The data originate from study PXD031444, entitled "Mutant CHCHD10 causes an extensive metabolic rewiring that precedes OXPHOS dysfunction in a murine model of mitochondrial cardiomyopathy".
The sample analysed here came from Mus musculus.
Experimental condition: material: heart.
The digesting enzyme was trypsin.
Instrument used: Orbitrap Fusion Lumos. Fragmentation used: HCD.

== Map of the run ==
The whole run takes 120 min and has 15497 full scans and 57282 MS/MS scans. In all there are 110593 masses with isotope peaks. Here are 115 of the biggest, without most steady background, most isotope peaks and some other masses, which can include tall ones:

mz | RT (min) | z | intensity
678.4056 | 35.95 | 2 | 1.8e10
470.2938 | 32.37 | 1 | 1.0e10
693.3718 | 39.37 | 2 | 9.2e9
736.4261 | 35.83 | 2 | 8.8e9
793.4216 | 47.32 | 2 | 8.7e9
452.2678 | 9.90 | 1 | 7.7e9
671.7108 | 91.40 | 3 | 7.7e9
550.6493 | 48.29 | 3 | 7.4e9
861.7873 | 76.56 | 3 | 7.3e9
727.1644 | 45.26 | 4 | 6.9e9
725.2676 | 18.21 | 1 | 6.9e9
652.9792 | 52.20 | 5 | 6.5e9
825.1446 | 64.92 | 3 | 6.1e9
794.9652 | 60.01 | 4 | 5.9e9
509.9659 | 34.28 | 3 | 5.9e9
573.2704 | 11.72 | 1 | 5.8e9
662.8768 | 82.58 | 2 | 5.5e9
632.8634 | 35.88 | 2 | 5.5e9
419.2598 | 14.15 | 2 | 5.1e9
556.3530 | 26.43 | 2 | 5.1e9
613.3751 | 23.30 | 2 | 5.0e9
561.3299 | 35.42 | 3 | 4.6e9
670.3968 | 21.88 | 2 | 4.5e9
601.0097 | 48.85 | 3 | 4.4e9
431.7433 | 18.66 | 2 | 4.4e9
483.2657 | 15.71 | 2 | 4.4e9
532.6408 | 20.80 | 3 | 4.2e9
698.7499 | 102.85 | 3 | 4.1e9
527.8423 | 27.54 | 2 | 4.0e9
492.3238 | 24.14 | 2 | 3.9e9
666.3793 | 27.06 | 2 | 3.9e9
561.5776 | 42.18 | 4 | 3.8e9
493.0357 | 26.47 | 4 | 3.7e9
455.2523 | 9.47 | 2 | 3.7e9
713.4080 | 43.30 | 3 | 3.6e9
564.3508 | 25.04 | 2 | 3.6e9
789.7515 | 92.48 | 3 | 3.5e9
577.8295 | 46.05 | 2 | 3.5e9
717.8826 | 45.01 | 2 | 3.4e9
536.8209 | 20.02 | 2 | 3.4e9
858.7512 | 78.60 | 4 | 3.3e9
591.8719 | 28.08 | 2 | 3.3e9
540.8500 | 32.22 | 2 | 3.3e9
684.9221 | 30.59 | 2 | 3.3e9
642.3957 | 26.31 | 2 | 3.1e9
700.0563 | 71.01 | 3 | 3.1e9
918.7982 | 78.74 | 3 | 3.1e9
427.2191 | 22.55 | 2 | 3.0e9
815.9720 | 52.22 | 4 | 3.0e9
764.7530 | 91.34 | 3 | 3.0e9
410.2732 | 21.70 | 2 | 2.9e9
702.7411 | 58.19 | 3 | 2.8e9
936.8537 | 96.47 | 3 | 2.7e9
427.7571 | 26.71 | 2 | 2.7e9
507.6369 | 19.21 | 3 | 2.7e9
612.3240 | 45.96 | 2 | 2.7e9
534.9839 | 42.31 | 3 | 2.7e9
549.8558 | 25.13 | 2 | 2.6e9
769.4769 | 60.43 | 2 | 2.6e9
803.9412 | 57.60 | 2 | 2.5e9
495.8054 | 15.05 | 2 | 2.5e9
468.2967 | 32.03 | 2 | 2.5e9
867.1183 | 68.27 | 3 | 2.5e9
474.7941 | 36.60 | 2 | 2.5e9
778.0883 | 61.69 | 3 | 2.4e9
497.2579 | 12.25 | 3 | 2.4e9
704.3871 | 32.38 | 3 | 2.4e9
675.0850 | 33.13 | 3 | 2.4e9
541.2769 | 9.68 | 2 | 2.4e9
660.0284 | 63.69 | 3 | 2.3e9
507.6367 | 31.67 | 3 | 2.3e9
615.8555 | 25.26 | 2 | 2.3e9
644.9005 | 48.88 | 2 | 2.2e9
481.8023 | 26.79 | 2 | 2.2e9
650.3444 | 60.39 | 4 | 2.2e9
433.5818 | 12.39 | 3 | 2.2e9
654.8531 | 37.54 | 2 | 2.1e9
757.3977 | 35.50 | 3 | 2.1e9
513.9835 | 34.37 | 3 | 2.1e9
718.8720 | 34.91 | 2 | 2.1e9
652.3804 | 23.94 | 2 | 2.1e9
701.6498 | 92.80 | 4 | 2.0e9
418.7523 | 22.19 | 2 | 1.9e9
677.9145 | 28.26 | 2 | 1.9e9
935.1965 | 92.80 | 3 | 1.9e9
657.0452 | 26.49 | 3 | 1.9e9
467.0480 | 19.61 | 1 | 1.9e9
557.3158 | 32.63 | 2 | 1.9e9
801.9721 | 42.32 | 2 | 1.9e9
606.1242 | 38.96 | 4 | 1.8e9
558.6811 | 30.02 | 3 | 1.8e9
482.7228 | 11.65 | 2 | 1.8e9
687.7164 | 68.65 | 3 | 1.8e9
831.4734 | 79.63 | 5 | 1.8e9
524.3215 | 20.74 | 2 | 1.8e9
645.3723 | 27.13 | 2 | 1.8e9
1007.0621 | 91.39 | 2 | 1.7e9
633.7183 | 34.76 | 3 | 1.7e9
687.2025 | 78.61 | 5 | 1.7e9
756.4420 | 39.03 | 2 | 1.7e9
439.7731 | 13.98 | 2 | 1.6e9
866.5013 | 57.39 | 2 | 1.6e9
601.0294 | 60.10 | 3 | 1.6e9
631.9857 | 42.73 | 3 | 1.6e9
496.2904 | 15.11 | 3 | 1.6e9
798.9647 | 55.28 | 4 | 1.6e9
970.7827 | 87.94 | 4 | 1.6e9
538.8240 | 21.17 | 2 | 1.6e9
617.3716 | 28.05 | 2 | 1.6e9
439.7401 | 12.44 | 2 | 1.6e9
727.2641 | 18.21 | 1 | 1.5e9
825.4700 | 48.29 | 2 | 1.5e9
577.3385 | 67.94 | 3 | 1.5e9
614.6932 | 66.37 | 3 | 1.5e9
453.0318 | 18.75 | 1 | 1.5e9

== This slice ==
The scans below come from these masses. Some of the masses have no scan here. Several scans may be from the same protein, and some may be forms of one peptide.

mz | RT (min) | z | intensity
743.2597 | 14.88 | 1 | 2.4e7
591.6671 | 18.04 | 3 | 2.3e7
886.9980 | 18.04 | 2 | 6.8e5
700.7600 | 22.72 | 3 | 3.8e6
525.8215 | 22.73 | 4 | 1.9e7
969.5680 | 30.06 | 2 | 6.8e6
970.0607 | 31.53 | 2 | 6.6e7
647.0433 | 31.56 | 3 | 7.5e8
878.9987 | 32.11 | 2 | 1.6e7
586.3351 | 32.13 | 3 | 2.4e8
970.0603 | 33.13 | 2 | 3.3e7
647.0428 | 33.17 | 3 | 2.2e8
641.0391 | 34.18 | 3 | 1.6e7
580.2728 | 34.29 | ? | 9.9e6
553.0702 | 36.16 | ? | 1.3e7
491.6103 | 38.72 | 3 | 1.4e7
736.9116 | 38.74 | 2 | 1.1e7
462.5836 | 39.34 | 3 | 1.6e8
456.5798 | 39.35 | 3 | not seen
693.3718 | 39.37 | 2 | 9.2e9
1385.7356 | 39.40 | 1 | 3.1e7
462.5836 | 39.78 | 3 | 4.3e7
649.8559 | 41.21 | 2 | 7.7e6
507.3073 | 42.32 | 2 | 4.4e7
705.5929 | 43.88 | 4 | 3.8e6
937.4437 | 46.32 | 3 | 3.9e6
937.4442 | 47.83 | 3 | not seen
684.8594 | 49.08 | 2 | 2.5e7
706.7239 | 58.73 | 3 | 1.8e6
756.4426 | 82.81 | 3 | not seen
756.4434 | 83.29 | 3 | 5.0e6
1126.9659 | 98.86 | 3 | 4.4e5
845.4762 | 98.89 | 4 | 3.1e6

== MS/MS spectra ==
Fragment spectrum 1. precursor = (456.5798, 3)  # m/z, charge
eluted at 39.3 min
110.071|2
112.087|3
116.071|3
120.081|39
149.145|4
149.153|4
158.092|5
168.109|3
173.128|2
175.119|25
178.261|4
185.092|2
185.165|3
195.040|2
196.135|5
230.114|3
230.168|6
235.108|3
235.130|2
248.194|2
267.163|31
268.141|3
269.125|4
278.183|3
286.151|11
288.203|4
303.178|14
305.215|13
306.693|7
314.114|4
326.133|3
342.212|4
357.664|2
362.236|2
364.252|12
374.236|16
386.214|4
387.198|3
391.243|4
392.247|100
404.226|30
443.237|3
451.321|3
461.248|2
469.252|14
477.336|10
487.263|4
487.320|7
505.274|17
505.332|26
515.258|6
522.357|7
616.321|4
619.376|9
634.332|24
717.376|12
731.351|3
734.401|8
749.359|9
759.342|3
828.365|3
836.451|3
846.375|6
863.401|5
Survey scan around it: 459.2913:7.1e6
Best hit: [TMTpro]-SLNDFT[Dehydrated]TQR
Posterior probability: 0.80
Alternatives: none in contention
Source protein: Myosin-6 (Myh6, Q02566), if the peptide is right
Peak labels: R-NH3 immonium 112.087, F immonium 120.081, y1-NH3 158.092, y1 175.119, int(T[Dehydrated]T) 185.092, int(TQ) 230.114, y4-H2O++ 235.130, y2-NH3 286.151, y2 303.178, cleaved tag 305.215, a1 364.252, y3-H2O 386.214, y3-NH3 387.198, b1 392.247, y3 404.226, y4-H2O 469.252, a2 477.336, y4 487.263, b2-H2O 487.320, b2 505.332, y5-H2O 616.321, b3 619.376, y5 634.332, b4-NH3 717.376, y6-H2O 731.351, b4 734.401, y6 749.359, y7-NH3 846.375, y7 863.401

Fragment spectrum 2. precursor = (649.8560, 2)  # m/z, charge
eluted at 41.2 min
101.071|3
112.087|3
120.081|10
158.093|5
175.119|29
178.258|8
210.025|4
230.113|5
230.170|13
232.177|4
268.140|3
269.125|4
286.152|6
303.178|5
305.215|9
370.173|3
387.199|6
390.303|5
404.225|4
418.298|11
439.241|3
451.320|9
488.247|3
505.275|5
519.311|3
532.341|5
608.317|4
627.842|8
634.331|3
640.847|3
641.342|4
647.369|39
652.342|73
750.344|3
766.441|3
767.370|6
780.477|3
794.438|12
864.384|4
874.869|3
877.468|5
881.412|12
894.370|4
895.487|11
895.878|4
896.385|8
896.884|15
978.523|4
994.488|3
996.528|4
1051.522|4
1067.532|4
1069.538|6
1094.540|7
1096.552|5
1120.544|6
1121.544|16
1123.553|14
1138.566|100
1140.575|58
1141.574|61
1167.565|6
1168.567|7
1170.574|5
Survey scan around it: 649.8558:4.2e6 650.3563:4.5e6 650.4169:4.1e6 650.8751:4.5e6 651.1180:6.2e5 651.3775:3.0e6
Best hit: [TMTpro]-LNDFTTQR
Posterior probability: 0.99
Alternatives: none in contention
Source protein: Myosin-6 (Myh6, Q02566)
Peak labels: Q immonium 101.071, R-NH3 immonium 112.087, F immonium 120.081, y1-NH3 158.093, y1 175.119, y2-NH3 286.152, y2 303.178, cleaved tag 305.215, y3-NH3 387.199, a1 390.303, y3 404.225, b1 418.298, y4-NH3 488.247, y4 505.275, b2 532.341, y5-H2O 634.331, p-H2O++ 640.847, p-NH3++ 641.342, b3 647.369, y5 652.342, y6-NH3 750.344, a4 766.441, y6 767.370, b4 794.438, y7-NH3 864.384, b5-H2O 877.468, y7 881.412, b5 895.487, b6-H2O 978.523, b6 996.528

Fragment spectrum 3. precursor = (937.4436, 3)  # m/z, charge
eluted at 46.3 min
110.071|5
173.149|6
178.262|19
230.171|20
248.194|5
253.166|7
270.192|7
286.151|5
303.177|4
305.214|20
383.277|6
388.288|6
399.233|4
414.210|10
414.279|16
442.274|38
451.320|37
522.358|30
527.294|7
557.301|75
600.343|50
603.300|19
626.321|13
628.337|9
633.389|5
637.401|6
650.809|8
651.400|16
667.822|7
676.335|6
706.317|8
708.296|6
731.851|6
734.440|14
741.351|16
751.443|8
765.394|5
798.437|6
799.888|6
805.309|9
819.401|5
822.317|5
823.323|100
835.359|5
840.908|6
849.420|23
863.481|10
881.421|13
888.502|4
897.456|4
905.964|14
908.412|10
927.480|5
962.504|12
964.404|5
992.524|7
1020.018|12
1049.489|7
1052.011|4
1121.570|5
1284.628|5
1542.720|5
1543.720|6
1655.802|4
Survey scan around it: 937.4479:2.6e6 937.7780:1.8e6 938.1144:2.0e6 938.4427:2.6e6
Best hit: [TMTpro]-HDC[Trioxidation]DLLREQYEEEM[Oxidation]EAK[TMTpro]
Posterior probability: 0.90
Alternatives: none in contention
Source protein: Myosin-6 (Myh6, Q02566)
Peak labels: H immonium 110.071, y2-NH3++ 253.166, int(LR) 270.192, int(RE) 286.151, cleaved tag 305.214, int(LLR) 383.277, int(LRE) 399.233, int(REQ) 414.210, a1 414.279, b1 442.274, y1 451.320, y2 522.358, int(LREQ) 527.294, b2 557.301, b7++ 603.300, y3-H2O 633.389, y3 651.400, b8++ 667.822, b3 708.296, b9++ 731.851, y4-CH4SO 734.440, y4 798.437, b4-H2O 805.309, b4 823.323, y11-CH4SO++ 849.420, y5-CH4SO 863.481, y11++ 881.421, y5 927.480, y6-CH4SO 992.524, y14-CH4SO++ 1020.018, b6 1049.489, y14++ 1052.011, y7-CH4SO 1121.570, y8-CH4SO 1284.628

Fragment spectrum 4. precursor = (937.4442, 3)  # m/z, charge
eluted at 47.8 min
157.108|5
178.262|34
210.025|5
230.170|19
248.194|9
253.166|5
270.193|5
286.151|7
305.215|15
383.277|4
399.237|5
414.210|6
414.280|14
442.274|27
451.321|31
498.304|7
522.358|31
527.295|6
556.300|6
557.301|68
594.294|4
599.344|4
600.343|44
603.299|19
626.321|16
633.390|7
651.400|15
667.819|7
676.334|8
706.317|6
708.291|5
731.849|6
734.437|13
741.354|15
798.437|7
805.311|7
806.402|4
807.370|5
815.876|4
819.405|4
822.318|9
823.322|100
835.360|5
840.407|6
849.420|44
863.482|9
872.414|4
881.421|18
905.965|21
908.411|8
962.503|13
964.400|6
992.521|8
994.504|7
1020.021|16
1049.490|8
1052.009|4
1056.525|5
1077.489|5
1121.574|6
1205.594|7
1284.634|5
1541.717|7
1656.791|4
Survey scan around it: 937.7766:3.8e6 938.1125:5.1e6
The same precursor as scan 3, but 2 min later. The peaks in common include that scan's b8++, b9++, y1, y2, y3, y4, y11++ and y14++.
Best hit: [TMTpro]-HDC[Trioxidation]DLLREQYEEEM[Oxidation]EAK[TMTpro]
Posterior probability: 0.90
Alternatives: none in contention
Source protein: Myosin-6 (Myh6, Q02566)
Peak labels: int(LR) 270.193, int(RE) 286.151, cleaved tag 305.215, int(LLR) 383.277, int(LRE) 399.237, int(REQ) 414.210, a1 414.280, b1 442.274, y1 451.321, int(DLLR) 498.304, y2 522.358, int(LREQ) 527.295, b2 557.301, b7-H2O++ 594.294, b7++ 603.299, y3-H2O 633.390, y3 651.400, b8++ 667.819, b3 708.291, b9++ 731.849, y4-CH4SO 734.437, y4 798.437, b4-H2O 805.311, b4 823.322, y11-CH4SO++ 849.420, y5-CH4SO 863.482, y11-H2O++ 872.414, y11++ 881.421, y13-CH4SO++ 962.503, y6-CH4SO 992.521, y13++ 994.504, y14-CH4SO++ 1020.021, b6 1049.490, y14++ 1052.009, y6 1056.525, b7 1205.594, y8-CH4SO 1284.634

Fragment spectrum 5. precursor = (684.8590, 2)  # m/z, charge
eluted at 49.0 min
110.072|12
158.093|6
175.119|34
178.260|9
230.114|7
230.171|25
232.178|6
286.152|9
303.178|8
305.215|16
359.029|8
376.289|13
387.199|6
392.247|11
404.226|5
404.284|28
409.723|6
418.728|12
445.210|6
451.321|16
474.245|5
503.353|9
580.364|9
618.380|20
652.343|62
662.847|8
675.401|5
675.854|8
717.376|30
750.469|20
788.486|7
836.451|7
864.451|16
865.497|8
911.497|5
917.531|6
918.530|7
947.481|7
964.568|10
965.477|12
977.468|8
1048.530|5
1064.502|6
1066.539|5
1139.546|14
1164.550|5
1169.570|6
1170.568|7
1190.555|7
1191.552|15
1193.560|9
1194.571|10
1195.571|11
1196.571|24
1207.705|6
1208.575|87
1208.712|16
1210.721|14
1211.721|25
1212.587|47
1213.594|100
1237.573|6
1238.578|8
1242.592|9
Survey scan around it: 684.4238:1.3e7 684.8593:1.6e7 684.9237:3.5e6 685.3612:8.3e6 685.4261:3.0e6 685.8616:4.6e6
Relative to scan 2, this peptide measures about 70.01 Da heavier. Shared peaks include that scan's y1, y2, y3 and y5. Moved by the same mass: that scan's b3 to 717.376 (b4 here), b4 to 864.451 (b5 here), b6 to 1066.539 (b7 here).
Best hit: [TMTpro]-SLN[Ammonia-loss]DFTTQR
Posterior probability: 0.70
Alternatives: none in contention
Source protein: Myosin-6 (Myh6, Q02566), if the peptide is right
Peak labels: y1-NH3 158.093, y1 175.119, y2-NH3 286.152, y2 303.178, cleaved tag 305.215, y3-NH3 387.199, b1 392.247, y3 404.226, y5 652.343, p-H2O++ 675.854, b4 717.376, a5 836.451, b5 864.451, b6-H2O 947.481, y8 977.468, b7-H2O 1048.530, b7 1066.539

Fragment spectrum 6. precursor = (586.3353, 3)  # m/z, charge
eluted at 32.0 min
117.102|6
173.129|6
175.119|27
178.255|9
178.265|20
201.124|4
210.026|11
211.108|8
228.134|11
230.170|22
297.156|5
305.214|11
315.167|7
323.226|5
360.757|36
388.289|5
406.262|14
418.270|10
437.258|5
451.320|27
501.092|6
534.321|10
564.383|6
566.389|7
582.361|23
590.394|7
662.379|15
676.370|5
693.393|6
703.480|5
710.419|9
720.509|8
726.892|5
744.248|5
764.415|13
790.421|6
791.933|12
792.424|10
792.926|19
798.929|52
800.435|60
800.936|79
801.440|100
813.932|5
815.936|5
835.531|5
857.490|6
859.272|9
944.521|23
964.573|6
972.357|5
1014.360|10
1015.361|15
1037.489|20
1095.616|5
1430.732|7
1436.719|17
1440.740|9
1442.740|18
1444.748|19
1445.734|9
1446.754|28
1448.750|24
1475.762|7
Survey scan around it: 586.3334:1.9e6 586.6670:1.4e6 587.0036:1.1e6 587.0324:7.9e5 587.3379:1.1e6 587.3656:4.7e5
Best hit: [TMTpro]-TQQMEDLK[TMTpro]R
Posterior probability: 0.99
Alternatives: none in contention
Source protein: Myosin-6 (Myh6, Q02566)
Peak labels: y1 175.119, cleaved tag 305.214, y3++ 360.757, b1 406.262, y4++ 418.270, b2 534.321, y2-NH3 590.394, b3 662.379, y8++ 676.370, y3-NH3 703.480, y3 720.509, y4 835.531, y5 964.573, b6 1037.489, y6 1095.616

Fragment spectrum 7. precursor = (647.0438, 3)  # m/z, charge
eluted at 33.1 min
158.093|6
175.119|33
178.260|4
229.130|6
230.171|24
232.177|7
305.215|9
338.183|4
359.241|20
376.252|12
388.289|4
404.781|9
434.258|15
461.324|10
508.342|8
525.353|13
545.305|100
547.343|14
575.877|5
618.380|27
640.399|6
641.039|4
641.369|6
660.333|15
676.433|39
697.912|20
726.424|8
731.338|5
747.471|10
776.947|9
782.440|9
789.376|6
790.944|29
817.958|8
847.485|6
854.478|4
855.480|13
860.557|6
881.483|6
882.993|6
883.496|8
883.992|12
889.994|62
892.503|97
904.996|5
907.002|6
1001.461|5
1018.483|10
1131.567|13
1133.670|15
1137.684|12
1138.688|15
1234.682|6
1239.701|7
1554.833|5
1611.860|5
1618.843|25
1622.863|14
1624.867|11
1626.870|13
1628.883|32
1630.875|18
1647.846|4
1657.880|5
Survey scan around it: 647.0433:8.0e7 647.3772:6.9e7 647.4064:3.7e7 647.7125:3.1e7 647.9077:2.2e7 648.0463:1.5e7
Best hit: [TMTpro]-AK[TMTpro]LQTEN[Deamidated]GELAR
Posterior probability: 0.99
Alternatives: none in contention
Source protein: Myosin-6 (Myh6, Q02566)
Peak labels: y1-NH3 158.093, y1 175.119, y2-NH3 229.130, cleaved tag 305.215, y3 359.241, b1 376.252, b2++ 404.781, b3++ 461.324, b4++ 525.353, y5 545.305, b5++ 575.877, b6++ 640.399, p-H2O+++ 641.039, p-NH3+++ 641.369, y6 660.333, b7++ 697.912, b8++ 726.424, y11++ 782.440, y7 789.376, b9++ 790.944, b10++ 847.485, y9-NH3 1001.461, y9 1018.483, y10 1131.567

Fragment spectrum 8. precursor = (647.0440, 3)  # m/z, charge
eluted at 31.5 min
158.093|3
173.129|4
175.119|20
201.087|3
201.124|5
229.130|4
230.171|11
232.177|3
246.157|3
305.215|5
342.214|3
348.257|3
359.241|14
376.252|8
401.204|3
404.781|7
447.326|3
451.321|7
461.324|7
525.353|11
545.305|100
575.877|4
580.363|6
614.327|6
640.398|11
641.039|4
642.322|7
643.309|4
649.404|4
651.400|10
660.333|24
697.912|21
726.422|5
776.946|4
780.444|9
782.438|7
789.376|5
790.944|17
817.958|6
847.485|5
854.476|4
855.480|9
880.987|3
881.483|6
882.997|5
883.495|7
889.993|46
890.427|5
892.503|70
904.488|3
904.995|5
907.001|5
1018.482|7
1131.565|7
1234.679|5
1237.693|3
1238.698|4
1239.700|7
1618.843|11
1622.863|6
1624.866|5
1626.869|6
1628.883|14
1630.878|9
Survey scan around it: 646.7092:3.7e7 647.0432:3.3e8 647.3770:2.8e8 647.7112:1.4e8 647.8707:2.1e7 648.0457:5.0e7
Same precursor as scan 7, but 2 min earlier. The peaks in common include that scan's y1, y3, y5, y6, y7, y9, y10 and y11++.
Best hit: [TMTpro]-AK[TMTpro]LQTEN[Deamidated]GELAR
Posterior probability: 0.99
Alternatives: none in contention
Source protein: Myosin-6 (Myh6, Q02566)
Peak labels: y1-NH3 158.093, y1 175.119, y2-NH3 229.130, y2 246.157, cleaved tag 305.215, y3-NH3 342.214, a1 348.257, y3 359.241, b1 376.252, b2++ 404.781, b3++ 461.324, b4++ 525.353, y5 545.305, b5++ 575.877, b6++ 640.398, p-H2O+++ 641.039, y6-H2O 642.322, y6-NH3 643.309, y6 660.333, b7++ 697.912, b8++ 726.422, y11++ 782.438, y7 789.376, b9++ 790.944, b10++ 847.485, b11++ 882.997, b11++ M+1 883.495, y8 890.427, y9 1018.482, y10 1131.565

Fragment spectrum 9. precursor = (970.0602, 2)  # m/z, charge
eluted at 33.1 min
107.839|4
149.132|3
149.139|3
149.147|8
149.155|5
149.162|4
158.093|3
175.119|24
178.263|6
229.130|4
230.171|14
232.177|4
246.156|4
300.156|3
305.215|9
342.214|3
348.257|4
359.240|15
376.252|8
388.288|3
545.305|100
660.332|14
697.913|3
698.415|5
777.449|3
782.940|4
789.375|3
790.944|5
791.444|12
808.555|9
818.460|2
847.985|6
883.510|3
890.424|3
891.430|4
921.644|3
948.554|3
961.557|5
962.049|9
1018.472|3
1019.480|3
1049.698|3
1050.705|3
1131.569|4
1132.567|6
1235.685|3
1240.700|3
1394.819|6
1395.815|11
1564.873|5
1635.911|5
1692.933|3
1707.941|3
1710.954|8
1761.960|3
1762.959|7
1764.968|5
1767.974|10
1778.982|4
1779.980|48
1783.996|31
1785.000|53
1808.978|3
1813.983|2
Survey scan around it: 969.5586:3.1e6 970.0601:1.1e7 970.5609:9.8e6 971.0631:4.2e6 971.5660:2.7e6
Same neutral mass as scan 7, at another charge and at about the same time. Shared peaks include scan 7's b7++, b9++, y1, y3, y5, y6, y7 and y10.
Best hit: [TMTpro]-AK[TMTpro]LQTEN[Deamidated]GELAR
Posterior probability: 0.99
Alternatives: none in contention
Source protein: Myosin-6 (Myh6, Q02566)
Peak labels: y1-NH3 158.093, y1 175.119, y2-NH3 229.130, y2 246.156, int(GEL) 300.156, cleaved tag 305.215, y3-NH3 342.214, a1 348.257, y3 359.240, b1 376.252, y5 545.305, y6 660.332, b7++ 697.913, y7 789.375, b9++ 790.944, b2 808.555, y8 890.424, b3 921.644, b4 1049.698, b4 M+1 1050.705, y10 1131.569, b7 1394.819

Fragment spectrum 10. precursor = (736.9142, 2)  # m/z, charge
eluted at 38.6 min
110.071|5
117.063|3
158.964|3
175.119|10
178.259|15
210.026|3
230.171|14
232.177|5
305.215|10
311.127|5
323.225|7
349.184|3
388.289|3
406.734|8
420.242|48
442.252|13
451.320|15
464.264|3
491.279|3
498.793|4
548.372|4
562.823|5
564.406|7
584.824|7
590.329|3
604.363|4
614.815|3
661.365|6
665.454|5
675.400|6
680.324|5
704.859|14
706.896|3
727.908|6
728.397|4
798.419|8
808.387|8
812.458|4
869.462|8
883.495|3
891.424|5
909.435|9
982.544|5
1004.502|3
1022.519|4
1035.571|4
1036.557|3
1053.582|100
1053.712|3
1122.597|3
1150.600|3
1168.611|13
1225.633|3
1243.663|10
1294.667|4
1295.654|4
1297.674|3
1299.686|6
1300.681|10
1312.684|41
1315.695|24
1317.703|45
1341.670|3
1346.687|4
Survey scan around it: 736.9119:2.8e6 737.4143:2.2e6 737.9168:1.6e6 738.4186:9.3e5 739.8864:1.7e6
Best hit: [TMTpro]-N[Deamidated]ALAHALQSSR
Posterior probability: 0.99
Alternatives: none in contention
Source protein: Myosin-6 (Myh6, Q02566) (or a close relative)
Peak labels: H immonium 110.071, y1 175.119, cleaved tag 305.215, y3 349.184, b5++ 406.734, b1 420.242, b6++ 442.252, b2 491.279, b7++ 498.793, b8++ 562.823, y5 590.329, b3 604.363, y6 661.365, b4 675.400, p-H2O++ 727.908, p-NH3++ 728.397, y7 798.419, b5 812.458, y8 869.462, b6 883.495, y9 982.544, y10-H2O 1035.571, y10-NH3 1036.557, y10 1053.582

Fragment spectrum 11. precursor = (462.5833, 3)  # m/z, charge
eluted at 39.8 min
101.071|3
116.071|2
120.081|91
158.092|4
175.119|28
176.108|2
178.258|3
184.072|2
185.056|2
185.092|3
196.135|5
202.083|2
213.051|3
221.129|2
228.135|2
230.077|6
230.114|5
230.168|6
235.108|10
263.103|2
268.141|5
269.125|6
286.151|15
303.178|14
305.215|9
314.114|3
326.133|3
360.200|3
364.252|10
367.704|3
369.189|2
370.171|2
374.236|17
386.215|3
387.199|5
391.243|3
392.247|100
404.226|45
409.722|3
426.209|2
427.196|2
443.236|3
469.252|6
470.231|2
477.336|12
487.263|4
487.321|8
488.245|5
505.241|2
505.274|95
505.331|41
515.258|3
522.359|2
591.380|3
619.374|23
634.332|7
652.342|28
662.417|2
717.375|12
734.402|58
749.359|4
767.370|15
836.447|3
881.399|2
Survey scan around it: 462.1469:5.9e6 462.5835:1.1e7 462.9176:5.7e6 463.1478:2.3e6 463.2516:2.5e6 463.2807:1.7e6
Against scan 2, the neutral mass is about 87.03 Da heavier. Recurring here: that scan's y1, y2, y3, y4, y5 and y6. Moved by the same mass: scan 2's b1 to 505.331 (b2 here), b2 to 619.374 (b3 here), b3 to 734.402 (b4 here).
Best hit: [TMTpro]-SLNDFTTQR
Posterior probability: 0.99
Alternatives: none in contention
Source protein: Myosin-6 (Myh6, Q02566)
Peak labels: Q immonium 101.071, F immonium 120.081, y1-NH3 158.092, y1 175.119, int(ND-CO) 202.083, int(LN) 228.135, int(ND) 230.077, int(TQ) 230.114, int(DF-CO) 235.108, int(DF) 263.103, y2-NH3 286.151, y2 303.178, cleaved tag 305.215, a1 364.252, y3-H2O 386.215, y3-NH3 387.199, b1 392.247, y3 404.226, a2 477.336, y4-H2O 487.263, b2-H2O 487.321, y4-NH3 488.245, y4 505.274, b2 505.331, a3 591.380, b3 619.374, y5-H2O 634.332, y5 652.342, b4-NH3 717.375, b4 734.402, y6-H2O 749.359, y6 767.370

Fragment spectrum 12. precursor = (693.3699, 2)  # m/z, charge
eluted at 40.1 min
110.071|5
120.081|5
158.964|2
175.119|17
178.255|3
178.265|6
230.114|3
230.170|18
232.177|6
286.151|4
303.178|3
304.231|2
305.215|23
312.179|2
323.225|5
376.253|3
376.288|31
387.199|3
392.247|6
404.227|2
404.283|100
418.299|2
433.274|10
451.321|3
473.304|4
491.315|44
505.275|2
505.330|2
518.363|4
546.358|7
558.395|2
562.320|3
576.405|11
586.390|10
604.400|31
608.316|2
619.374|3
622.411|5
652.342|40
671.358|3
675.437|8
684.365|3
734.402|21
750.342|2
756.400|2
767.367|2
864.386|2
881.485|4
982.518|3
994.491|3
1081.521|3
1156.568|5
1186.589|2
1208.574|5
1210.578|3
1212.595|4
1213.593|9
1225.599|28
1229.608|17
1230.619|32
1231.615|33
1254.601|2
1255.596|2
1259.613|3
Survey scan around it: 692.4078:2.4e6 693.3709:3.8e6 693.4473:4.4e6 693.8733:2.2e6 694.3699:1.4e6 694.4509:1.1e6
The same neutral mass as scan 11, in a different charge state and at about the same time. The peaks in common include that scan's b3, b4, y1, y2, y3, y4, y5 and y6.
Best hit: [TMTpro]-SLNDFTTQR
Posterior probability: 0.99
Alternatives: none in contention
Source protein: Myosin-6 (Myh6, Q02566)
Peak labels: F immonium 120.081, y1 175.119, y2-NH3 286.151, y2 303.178, cleaved tag 305.215, y3-NH3 387.199, b1 392.247, y3 404.227, y4 505.275, b2 505.330, b3 619.374, y5 652.342, p-H2O++ 684.365, b4 734.402, y6-NH3 750.342, y6 767.367, y7-NH3 864.386, b6 982.518, y8 994.491

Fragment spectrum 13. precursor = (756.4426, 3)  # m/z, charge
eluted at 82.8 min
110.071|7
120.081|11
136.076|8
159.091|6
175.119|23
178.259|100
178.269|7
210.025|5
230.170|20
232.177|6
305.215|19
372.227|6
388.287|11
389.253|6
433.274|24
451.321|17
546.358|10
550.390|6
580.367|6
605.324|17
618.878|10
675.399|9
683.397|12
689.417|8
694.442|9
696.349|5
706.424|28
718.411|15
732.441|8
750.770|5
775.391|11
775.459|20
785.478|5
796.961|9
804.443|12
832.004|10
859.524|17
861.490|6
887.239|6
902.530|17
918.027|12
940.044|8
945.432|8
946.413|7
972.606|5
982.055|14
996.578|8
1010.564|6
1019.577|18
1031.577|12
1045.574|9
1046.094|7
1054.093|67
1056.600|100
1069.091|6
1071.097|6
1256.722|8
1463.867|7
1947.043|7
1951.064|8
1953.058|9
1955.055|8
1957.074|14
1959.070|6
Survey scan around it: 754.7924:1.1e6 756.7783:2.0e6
Best hit: [TMTpro]-QLEEK[TMTpro]EALISQ[Deamidated]LTR
Posterior probability: 0.98
Alternatives: none in contention
Source protein: Myosin-6 (Myh6, Q02566)
Peak labels: y1 175.119, cleaved tag 305.215, y3-NH3 372.227, y3 389.253, b1 433.274, b2 546.358, y5 605.324, b5++ 618.878, b3 675.399, b6++ 683.397, y6 718.411, y10++ 732.441, p-NH3+++ 750.770, b8++ 775.459, y11++ 796.961, b4 804.443, b9++ 832.004, y12++ 861.490, y8 902.530, y13++ 918.027, b11++ 940.044, b12++ 996.578, y9 1031.577, y10 1463.867

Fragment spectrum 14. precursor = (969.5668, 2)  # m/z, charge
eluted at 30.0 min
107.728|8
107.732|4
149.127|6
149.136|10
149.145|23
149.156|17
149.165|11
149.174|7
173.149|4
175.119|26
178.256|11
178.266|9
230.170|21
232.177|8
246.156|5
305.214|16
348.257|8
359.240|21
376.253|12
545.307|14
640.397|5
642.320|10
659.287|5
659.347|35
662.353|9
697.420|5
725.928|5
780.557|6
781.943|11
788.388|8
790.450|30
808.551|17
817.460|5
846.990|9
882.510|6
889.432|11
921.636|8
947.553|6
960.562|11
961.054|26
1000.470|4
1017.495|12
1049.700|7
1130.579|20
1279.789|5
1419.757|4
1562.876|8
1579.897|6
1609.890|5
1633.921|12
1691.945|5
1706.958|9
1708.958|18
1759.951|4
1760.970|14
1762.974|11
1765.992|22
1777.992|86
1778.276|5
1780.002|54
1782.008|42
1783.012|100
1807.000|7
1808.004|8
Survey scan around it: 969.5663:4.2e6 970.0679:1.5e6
Compared with scan 9, the neutral mass is about 0.99 Da lighter. Shared peaks include scan 9's b1, b2, b3, b4, y1, y2, y3 and y5. Shifted by that mass, divided by the ion's charge: scan 9's b7++ to 697.420, b9++ to 790.450, y6 to 659.347, y7 to 788.388, y8 to 889.432.
Best hit: [TMTpro]-AK[TMTpro]LQTENGELAR
Posterior probability: 0.99
Alternatives: none in contention
Source protein: Myosin-6 (Myh6, Q02566)
Peak labels: y1 175.119, y2 246.156, cleaved tag 305.214, a1 348.257, y3 359.240, b1 376.253, y5 545.307, b6++ 640.397, y6-NH3 642.320, y6 659.347, b7++ 697.420, b8++ 725.928, a2 780.557, y11++ 781.943, y7 788.388, b9++ 790.450, b2 808.551, b10++ 846.990, b11++ 882.510, y8 889.432, b3 921.636, p-H2O++ 960.562, p-NH3++ 961.054, y9-NH3 1000.470, y9 1017.495, b4 1049.700, y10 1130.579, b6 1279.789, y11 1562.876, b9 1579.897

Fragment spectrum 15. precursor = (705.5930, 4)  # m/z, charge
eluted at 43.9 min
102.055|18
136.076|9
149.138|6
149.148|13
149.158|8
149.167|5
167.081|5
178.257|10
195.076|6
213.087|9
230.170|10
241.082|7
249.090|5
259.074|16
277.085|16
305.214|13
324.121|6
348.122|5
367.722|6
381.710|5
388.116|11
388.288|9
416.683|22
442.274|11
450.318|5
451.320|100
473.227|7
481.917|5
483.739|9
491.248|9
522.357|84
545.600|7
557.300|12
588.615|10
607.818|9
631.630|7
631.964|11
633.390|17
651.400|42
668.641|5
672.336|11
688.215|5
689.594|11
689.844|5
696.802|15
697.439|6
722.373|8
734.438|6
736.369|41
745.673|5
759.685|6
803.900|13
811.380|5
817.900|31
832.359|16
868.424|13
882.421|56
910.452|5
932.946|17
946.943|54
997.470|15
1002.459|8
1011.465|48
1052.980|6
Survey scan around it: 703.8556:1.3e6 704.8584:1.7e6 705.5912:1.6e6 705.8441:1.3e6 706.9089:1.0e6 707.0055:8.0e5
Compared with scan 4, the neutral mass is about 9.03 Da heavier. Recurring here: that scan's b1, b2, y1, y2 and y3. Moved by the same mass, divided by the ion's charge: scan 4's b4 to 832.359, b7++ to 607.818, b8++ to 672.336, b9++ to 736.369.
Best hit: [TMTpro]-HDC[Carbamidomethyl]DLLREQYEEEM[Oxidation]EAK[TMTpro]
Posterior probability: 0.99
Alternatives: none in contention
Source protein: Myosin-6 (Myh6, Q02566)
Peak labels: E immonium 102.055, Y immonium 136.076, int(EM[Oxidation]-CO) 249.090, int(EM[Oxidation]-H2O) 259.074, int(EM[Oxidation]) 277.085, cleaved tag 305.214, int(M[Oxidation]EA) 348.122, b4++ 416.683, b1 442.274, y1 451.320, b5++ 473.227, b9+++ 491.248, y2 522.357, b10+++ 545.600, b2 557.300, b11+++ 588.615, b7++ 607.818, b12+++ 631.630, b12+++ M+1 631.964, y3-H2O 633.390, y3 651.400, b8++ 672.336, p-CH4SO++++ 689.594, p-CH4SO++++ M+1 689.844, y4-CH4SO 734.438, b9++ 736.369, b10++ 817.900, b4 832.359, b11++ 882.421, y5-NH3 910.452, b12++ 946.943, b13-H2O++ 1002.459, b13++ 1011.465

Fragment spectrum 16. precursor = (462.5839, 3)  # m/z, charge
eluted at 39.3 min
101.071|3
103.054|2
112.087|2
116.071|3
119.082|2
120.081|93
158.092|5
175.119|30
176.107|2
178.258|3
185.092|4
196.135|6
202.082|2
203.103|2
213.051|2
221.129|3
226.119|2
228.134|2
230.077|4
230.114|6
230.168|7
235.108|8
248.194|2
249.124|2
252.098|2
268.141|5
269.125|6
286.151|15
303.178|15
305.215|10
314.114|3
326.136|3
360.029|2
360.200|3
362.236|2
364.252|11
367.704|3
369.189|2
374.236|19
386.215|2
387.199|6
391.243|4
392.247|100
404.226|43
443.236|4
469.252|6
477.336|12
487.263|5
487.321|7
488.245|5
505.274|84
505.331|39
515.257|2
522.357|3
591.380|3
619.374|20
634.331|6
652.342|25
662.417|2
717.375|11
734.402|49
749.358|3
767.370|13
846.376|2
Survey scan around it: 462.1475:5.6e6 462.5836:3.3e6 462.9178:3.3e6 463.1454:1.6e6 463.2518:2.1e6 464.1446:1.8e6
The same precursor as scan 11. Shared peaks include scan 11's b3, b4, y1, y2, y3, y4, y5 and y6.
Best hit: [TMTpro]-SLNDFTTQR
Posterior probability: 0.99
Alternatives: none in contention
Source protein: Myosin-6 (Myh6, Q02566)
Peak labels: Q immonium 101.071, R-NH3 immonium 112.087, F immonium 120.081, y1-NH3 158.092, y1 175.119, int(TT-H2O) 185.092, int(ND-CO) 202.082, int(TT) 203.103, int(FT-CO) 221.129, int(LN) 228.134, int(ND) 230.077, int(TQ) 230.114, int(FT) 249.124, y2-NH3 286.151, y2 303.178, cleaved tag 305.215, a1 364.252, y3-H2O 386.215, y3-NH3 387.199, b1 392.247, y3 404.226, a2 477.336, y4-H2O 487.263, b2-H2O 487.321, y4-NH3 488.245, y4 505.274, b2 505.331, a3 591.380, b3 619.374, y5-H2O 634.331, y5 652.342, b4-NH3 717.375, b4 734.402, y6-H2O 749.358, y6 767.370

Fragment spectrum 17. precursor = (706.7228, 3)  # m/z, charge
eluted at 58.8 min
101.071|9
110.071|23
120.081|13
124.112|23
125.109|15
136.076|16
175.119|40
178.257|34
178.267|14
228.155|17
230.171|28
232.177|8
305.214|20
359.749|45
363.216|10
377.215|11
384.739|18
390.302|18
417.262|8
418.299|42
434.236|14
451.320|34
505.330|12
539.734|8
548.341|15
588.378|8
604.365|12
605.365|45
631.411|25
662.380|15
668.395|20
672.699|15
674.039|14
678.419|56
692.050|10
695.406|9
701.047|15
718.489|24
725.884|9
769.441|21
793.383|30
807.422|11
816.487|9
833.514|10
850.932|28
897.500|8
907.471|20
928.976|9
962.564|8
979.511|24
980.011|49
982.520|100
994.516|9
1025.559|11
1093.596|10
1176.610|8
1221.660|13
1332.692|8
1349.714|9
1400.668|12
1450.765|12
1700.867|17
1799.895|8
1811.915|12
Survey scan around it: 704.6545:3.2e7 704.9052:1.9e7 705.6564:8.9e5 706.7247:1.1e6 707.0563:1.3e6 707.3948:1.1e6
Best hit: [TMTpro]-LSYTQQM[Oxidation]ED[Dehydrated]LK[TMTpro]R
Posterior probability: 0.50
Alternatives: [TMTpro]-LSYTQQM[Oxidation]E[Dehydrated]DLK[TMTpro]R, probability 0.35
These differ only in where the modification sits.
Source protein: Myosin-6 (Myh6, Q02566)
Peak labels, taking the likeliest candidate: Q immonium 101.071, Y immonium 136.076, y1 175.119, cleaved tag 305.214, a1 390.302, b1 418.299, b2 505.330, b3 668.395, p-NH3+++ 701.047, y9++ 725.884, b4 769.441, y10++ 807.422, y11++ 850.932, b5 897.500, b6 1025.559, y6 1093.596, y7 1221.660, y8-NH3 1332.692, y8 1349.714, y9 1450.765, y11 1700.867

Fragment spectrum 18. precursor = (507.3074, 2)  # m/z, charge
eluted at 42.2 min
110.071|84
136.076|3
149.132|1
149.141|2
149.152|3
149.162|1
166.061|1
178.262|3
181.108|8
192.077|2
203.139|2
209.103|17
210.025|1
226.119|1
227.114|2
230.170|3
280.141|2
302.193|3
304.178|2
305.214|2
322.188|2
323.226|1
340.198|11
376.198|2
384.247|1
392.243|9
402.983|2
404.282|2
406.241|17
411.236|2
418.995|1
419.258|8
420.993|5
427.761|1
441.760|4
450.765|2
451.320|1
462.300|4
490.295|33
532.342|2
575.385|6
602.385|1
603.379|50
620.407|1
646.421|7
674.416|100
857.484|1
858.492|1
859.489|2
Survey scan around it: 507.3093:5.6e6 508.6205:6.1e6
Best hit: [TMTpro]-NALAHAL
Posterior probability: 0.99
Alternatives: none in contention
Source protein: Myosin-6 (Myh6, Q02566) (or a close relative)
Peak labels: H immonium 110.071, int(AH-CO) 181.108, y2 203.139, int(AH) 209.103, int(AHA) 280.141, cleaved tag 305.214, y3-H2O 322.188, y3 340.198, b5++ 406.241, y4 411.236, b1 419.258, b6++ 441.760, a2 462.300, b2 490.295, a3 575.385, b3 603.379, a4 646.421, b4 674.416

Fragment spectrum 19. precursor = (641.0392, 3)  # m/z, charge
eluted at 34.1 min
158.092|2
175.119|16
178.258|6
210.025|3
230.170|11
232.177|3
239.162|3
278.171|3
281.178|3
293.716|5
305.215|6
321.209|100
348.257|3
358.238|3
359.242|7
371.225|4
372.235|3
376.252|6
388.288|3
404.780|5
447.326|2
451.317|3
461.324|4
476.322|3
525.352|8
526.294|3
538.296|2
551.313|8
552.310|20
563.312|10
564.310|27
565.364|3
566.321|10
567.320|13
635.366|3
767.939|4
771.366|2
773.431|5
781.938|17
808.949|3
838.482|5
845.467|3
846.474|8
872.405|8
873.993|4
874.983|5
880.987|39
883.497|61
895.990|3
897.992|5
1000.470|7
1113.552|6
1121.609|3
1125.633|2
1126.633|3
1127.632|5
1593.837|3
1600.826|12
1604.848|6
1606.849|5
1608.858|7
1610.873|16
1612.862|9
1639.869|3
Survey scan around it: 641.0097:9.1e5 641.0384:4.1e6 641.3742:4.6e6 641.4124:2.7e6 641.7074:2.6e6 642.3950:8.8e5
Against scan 14, this peptide measures about 17.02 Da lighter. Recurring here: scan 14's b1, y1 and y3. Moved by the same mass, divided by the ion's charge: that scan's b9++ to 781.938, b10++ to 838.482, b11++ to 873.993, y7 to 771.366, y8 to 872.405.
Best hit: [TMTpro]-AK[TMTpro]LQTEN[Ammonia-loss]GELAR
Posterior probability: 0.70
Alternatives: none in contention
Source protein: Myosin-6 (Myh6, Q02566), if the peptide is right
Peak labels: y1-NH3 158.092, y1 175.119, cleaved tag 305.215, a1 348.257, y3 359.242, b1 376.252, b2++ 404.780, b3++ 461.324, b4++ 525.352, p-NH3+++ 635.366, y7 771.366, y11++ 773.431, b9++ 781.938, b10++ 838.482, y8 872.405, b11++ 873.993, y9 1000.470, y10 1113.552

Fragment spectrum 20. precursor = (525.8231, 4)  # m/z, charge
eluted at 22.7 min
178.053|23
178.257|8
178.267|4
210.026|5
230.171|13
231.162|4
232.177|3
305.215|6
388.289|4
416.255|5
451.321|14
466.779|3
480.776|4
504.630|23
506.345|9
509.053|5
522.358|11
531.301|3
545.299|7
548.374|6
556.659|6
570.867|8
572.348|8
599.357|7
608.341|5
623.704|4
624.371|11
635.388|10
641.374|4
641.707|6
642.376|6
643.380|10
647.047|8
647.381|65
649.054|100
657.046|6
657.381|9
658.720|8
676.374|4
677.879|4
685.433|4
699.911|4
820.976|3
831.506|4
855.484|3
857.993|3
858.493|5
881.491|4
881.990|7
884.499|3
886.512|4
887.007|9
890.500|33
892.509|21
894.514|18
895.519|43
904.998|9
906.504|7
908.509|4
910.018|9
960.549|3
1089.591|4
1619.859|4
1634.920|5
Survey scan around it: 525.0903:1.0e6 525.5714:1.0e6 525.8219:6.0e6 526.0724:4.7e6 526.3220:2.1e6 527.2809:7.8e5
Best hit: [TMTpro]-RQLEEEGK[TMTpro]AK[TMTpro]
Posterior probability: 0.99
Alternatives: none in contention
Source protein: Myosin-6 (Myh6, Q02566)
Peak labels: b1++ 231.162, cleaved tag 305.215, b4++ 416.255, y1 451.321, b5++ 480.776, y4++ 506.345, y2 522.358, b6++ 545.299, y5++ 570.867, b2-NH3 572.348, y6++ 635.388, b3-NH3 685.433, y7++ 699.911, b4 831.506, b5 960.549, b6 1089.591

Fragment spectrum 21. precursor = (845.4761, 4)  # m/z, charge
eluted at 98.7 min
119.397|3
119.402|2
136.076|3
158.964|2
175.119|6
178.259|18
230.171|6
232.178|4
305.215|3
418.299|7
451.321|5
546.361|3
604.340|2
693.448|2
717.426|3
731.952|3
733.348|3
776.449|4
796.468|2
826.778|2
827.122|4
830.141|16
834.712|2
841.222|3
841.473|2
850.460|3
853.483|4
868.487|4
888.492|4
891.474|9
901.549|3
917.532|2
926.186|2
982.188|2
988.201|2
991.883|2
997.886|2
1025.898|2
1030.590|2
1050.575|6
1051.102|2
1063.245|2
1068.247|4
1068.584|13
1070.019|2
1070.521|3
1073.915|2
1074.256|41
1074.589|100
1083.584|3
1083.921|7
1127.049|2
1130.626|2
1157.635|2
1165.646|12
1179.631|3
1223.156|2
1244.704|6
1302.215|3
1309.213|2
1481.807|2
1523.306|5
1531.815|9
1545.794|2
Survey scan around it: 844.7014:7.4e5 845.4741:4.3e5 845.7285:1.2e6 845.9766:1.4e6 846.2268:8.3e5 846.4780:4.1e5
Best hit: [TMTpro]-LQTEN[Deamidated]GELARQLEEK[TMTpro]EALISQLTR
Posterior probability: 0.99
Alternatives: none in contention
Source protein: Myosin-6 (Myh6, Q02566)
Peak labels: y1 175.119, cleaved tag 305.215, b1 418.299, b2 546.361, y5 604.340, y6 717.426, y10++ 731.952, b4 776.449, y11++ 796.468, b16+++ 826.778, y19+++ 830.141, p-NH3++++ 841.222, p-NH3++++ M+1 841.473, b17+++ 850.460, y20+++ 868.487, b5 891.474, y8 901.549, y13++ 917.532, y9 1030.590, y15-NH3++ 1051.102, y19++ 1244.704, y20++ 1302.215

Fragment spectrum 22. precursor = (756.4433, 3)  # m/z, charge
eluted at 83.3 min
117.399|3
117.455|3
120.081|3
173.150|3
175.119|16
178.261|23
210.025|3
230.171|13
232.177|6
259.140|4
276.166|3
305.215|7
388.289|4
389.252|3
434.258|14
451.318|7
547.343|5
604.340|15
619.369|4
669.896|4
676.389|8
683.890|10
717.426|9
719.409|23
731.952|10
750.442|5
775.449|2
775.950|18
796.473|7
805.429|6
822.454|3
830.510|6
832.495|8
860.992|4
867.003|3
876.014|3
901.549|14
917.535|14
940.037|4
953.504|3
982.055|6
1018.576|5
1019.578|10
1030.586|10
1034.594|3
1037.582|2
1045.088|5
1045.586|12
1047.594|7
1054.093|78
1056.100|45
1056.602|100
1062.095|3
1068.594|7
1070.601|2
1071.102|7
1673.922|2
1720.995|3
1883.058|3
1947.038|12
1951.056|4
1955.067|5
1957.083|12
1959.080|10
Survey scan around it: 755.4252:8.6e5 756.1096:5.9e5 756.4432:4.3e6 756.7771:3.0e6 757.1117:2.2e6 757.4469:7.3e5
The same precursor as scan 13. A modification may sit on another residue here, which would move the fragments between the two sites. Recurring here: that scan's b11++, y1 and y3.
Best hit: [TMTpro]-Q[Deamidated]LEEK[TMTpro]EALISQLTR
Posterior probability: 0.99
Alternatives: none in contention
Source protein: Myosin-6 (Myh6, Q02566)
Peak labels: y1 175.119, y2-NH3 259.140, y2 276.166, cleaved tag 305.215, y3 389.252, b1 434.258, b2 547.343, y5 604.340, b5++ 619.369, b3 676.389, b6++ 683.890, y6 717.426, b7++ 719.409, y10++ 731.952, p-H2O+++ 750.442, b8++ 775.950, y11++ 796.473, b4 805.429, y7 830.510, b9++ 832.495, y12++ 860.992, b10-H2O++ 867.003, b10++ 876.014, y8 901.549, y13++ 917.535, b11++ 940.037, y9 1030.586, y12 1720.995

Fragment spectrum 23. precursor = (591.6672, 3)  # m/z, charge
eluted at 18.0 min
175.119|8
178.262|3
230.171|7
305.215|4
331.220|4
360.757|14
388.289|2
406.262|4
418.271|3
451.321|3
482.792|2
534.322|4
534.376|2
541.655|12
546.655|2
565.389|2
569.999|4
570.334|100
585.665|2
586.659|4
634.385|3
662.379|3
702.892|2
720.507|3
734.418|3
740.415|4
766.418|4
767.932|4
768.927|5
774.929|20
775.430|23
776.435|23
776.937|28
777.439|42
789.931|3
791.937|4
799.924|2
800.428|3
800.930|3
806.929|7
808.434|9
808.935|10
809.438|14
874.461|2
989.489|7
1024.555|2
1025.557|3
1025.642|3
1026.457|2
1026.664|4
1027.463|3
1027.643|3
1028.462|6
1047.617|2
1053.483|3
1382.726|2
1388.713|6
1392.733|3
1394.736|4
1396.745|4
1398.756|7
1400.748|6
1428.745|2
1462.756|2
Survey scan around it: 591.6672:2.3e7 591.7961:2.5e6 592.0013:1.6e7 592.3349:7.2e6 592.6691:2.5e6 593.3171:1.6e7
Relative to scan 6, this peptide measures about 16.00 Da heavier. The peaks in common include that scan's b1, b2, b3, y1, y3, y3++ and y4++. Shifted by that mass: that scan's b6 to 1053.483.
Best hit: [TMTpro]-TQQM[Oxidation]EDLK[TMTpro]R
Posterior probability: 0.90
Alternatives: none in contention
Source protein: Myosin-6 (Myh6, Q02566)
Peak labels: y1 175.119, cleaved tag 305.215, y3++ 360.757, b1 406.262, y4++ 418.271, y5++ 482.792, b2 534.322, p-CH4SO+++ 570.334, p-H2O+++ 585.665, a3 634.385, b3 662.379, y3 720.507, b5-CH4SO 874.461, b6-CH4SO 989.489, y6-CH4SO 1047.617, b6 1053.483

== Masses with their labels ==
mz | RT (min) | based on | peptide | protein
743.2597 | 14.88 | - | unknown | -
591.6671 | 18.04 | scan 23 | [TMTpro]-TQQM[Oxidation]EDLK[TMTpro]R | Myh6
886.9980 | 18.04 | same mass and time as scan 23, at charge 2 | [TMTpro]-TQQM[Oxidation]EDLK[TMTpro]R | Myh6
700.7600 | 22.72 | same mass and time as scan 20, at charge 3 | [TMTpro]-RQLEEEGK[TMTpro]AK[TMTpro] | Myh6
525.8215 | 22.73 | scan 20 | [TMTpro]-RQLEEEGK[TMTpro]AK[TMTpro] | Myh6
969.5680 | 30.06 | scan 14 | [TMTpro]-AK[TMTpro]LQTENGELAR | Myh6
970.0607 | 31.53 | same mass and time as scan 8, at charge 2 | [TMTpro]-AK[TMTpro]LQTEN[Deamidated]GELAR | Myh6
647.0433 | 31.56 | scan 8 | [TMTpro]-AK[TMTpro]LQTEN[Deamidated]GELAR | Myh6
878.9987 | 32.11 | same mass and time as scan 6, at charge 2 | [TMTpro]-TQQMEDLK[TMTpro]R | Myh6
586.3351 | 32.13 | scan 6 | [TMTpro]-TQQMEDLK[TMTpro]R | Myh6
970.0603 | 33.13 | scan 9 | [TMTpro]-AK[TMTpro]LQTEN[Deamidated]GELAR | Myh6
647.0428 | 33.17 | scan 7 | [TMTpro]-AK[TMTpro]LQTEN[Deamidated]GELAR | Myh6
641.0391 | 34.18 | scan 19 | [TMTpro]-AK[TMTpro]LQTEN[Ammonia-loss]GELAR (uncertain) | Myh6, if the peptide is right
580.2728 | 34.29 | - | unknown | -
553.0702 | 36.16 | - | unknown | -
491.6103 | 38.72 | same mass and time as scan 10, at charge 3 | [TMTpro]-N[Deamidated]ALAHALQSSR | Myh6 (or a close relative)
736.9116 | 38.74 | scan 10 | [TMTpro]-N[Deamidated]ALAHALQSSR | Myh6 (or a close relative)
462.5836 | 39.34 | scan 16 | [TMTpro]-SLNDFTTQR | Myh6
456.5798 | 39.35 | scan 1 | [TMTpro]-SLNDFT[Dehydrated]TQR (uncertain) | Myh6, if the peptide is right
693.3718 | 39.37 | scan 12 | [TMTpro]-SLNDFTTQR | Myh6
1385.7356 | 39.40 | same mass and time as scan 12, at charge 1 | [TMTpro]-SLNDFTTQR | Myh6
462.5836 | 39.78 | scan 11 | [TMTpro]-SLNDFTTQR | Myh6
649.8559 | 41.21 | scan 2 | [TMTpro]-LNDFTTQR | Myh6
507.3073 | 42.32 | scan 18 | [TMTpro]-NALAHAL | Myh6 (or a close relative)
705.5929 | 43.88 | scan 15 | [TMTpro]-HDC[Carbamidomethyl]DLLREQYEEEM[Oxidation]EAK[TMTpro] | Myh6
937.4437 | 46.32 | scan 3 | [TMTpro]-HDC[Trioxidation]DLLREQYEEEM[Oxidation]EAK[TMTpro] | Myh6
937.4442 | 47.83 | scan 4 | [TMTpro]-HDC[Trioxidation]DLLREQYEEEM[Oxidation]EAK[TMTpro] | Myh6
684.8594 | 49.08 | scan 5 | [TMTpro]-SLN[Ammonia-loss]DFTTQR (uncertain) | Myh6, if the peptide is right
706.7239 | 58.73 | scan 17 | [TMTpro]-LSYTQQM[Oxidation]ED[Dehydrated]LK[TMTpro]R (site uncertain) | Myh6
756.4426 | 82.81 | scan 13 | [TMTpro]-QLEEK[TMTpro]EALISQ[Deamidated]LTR | Myh6
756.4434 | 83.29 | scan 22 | [TMTpro]-Q[Deamidated]LEEK[TMTpro]EALISQLTR | Myh6
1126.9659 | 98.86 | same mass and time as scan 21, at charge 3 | [TMTpro]-LQTEN[Deamidated]GELARQLEEK[TMTpro]EALISQLTR | Myh6
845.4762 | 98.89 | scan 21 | [TMTpro]-LQTEN[Deamidated]GELARQLEEK[TMTpro]EALISQLTR | Myh6

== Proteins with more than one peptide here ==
- Scans 2, 3, 4, 6, 7, 8, 9, 10, 11, 12, 13, 14, 15, 16, 17, 18, 20, 21, 22 and 23: 11 peptides of Myosin-6 (Myh6, Q02566). These scans cover residues 1271-1305 and 1308-1356 of its 1938 residues. 2 of the peptides could also come from a close relative. Scans 1, 5 and 19 may belong here too.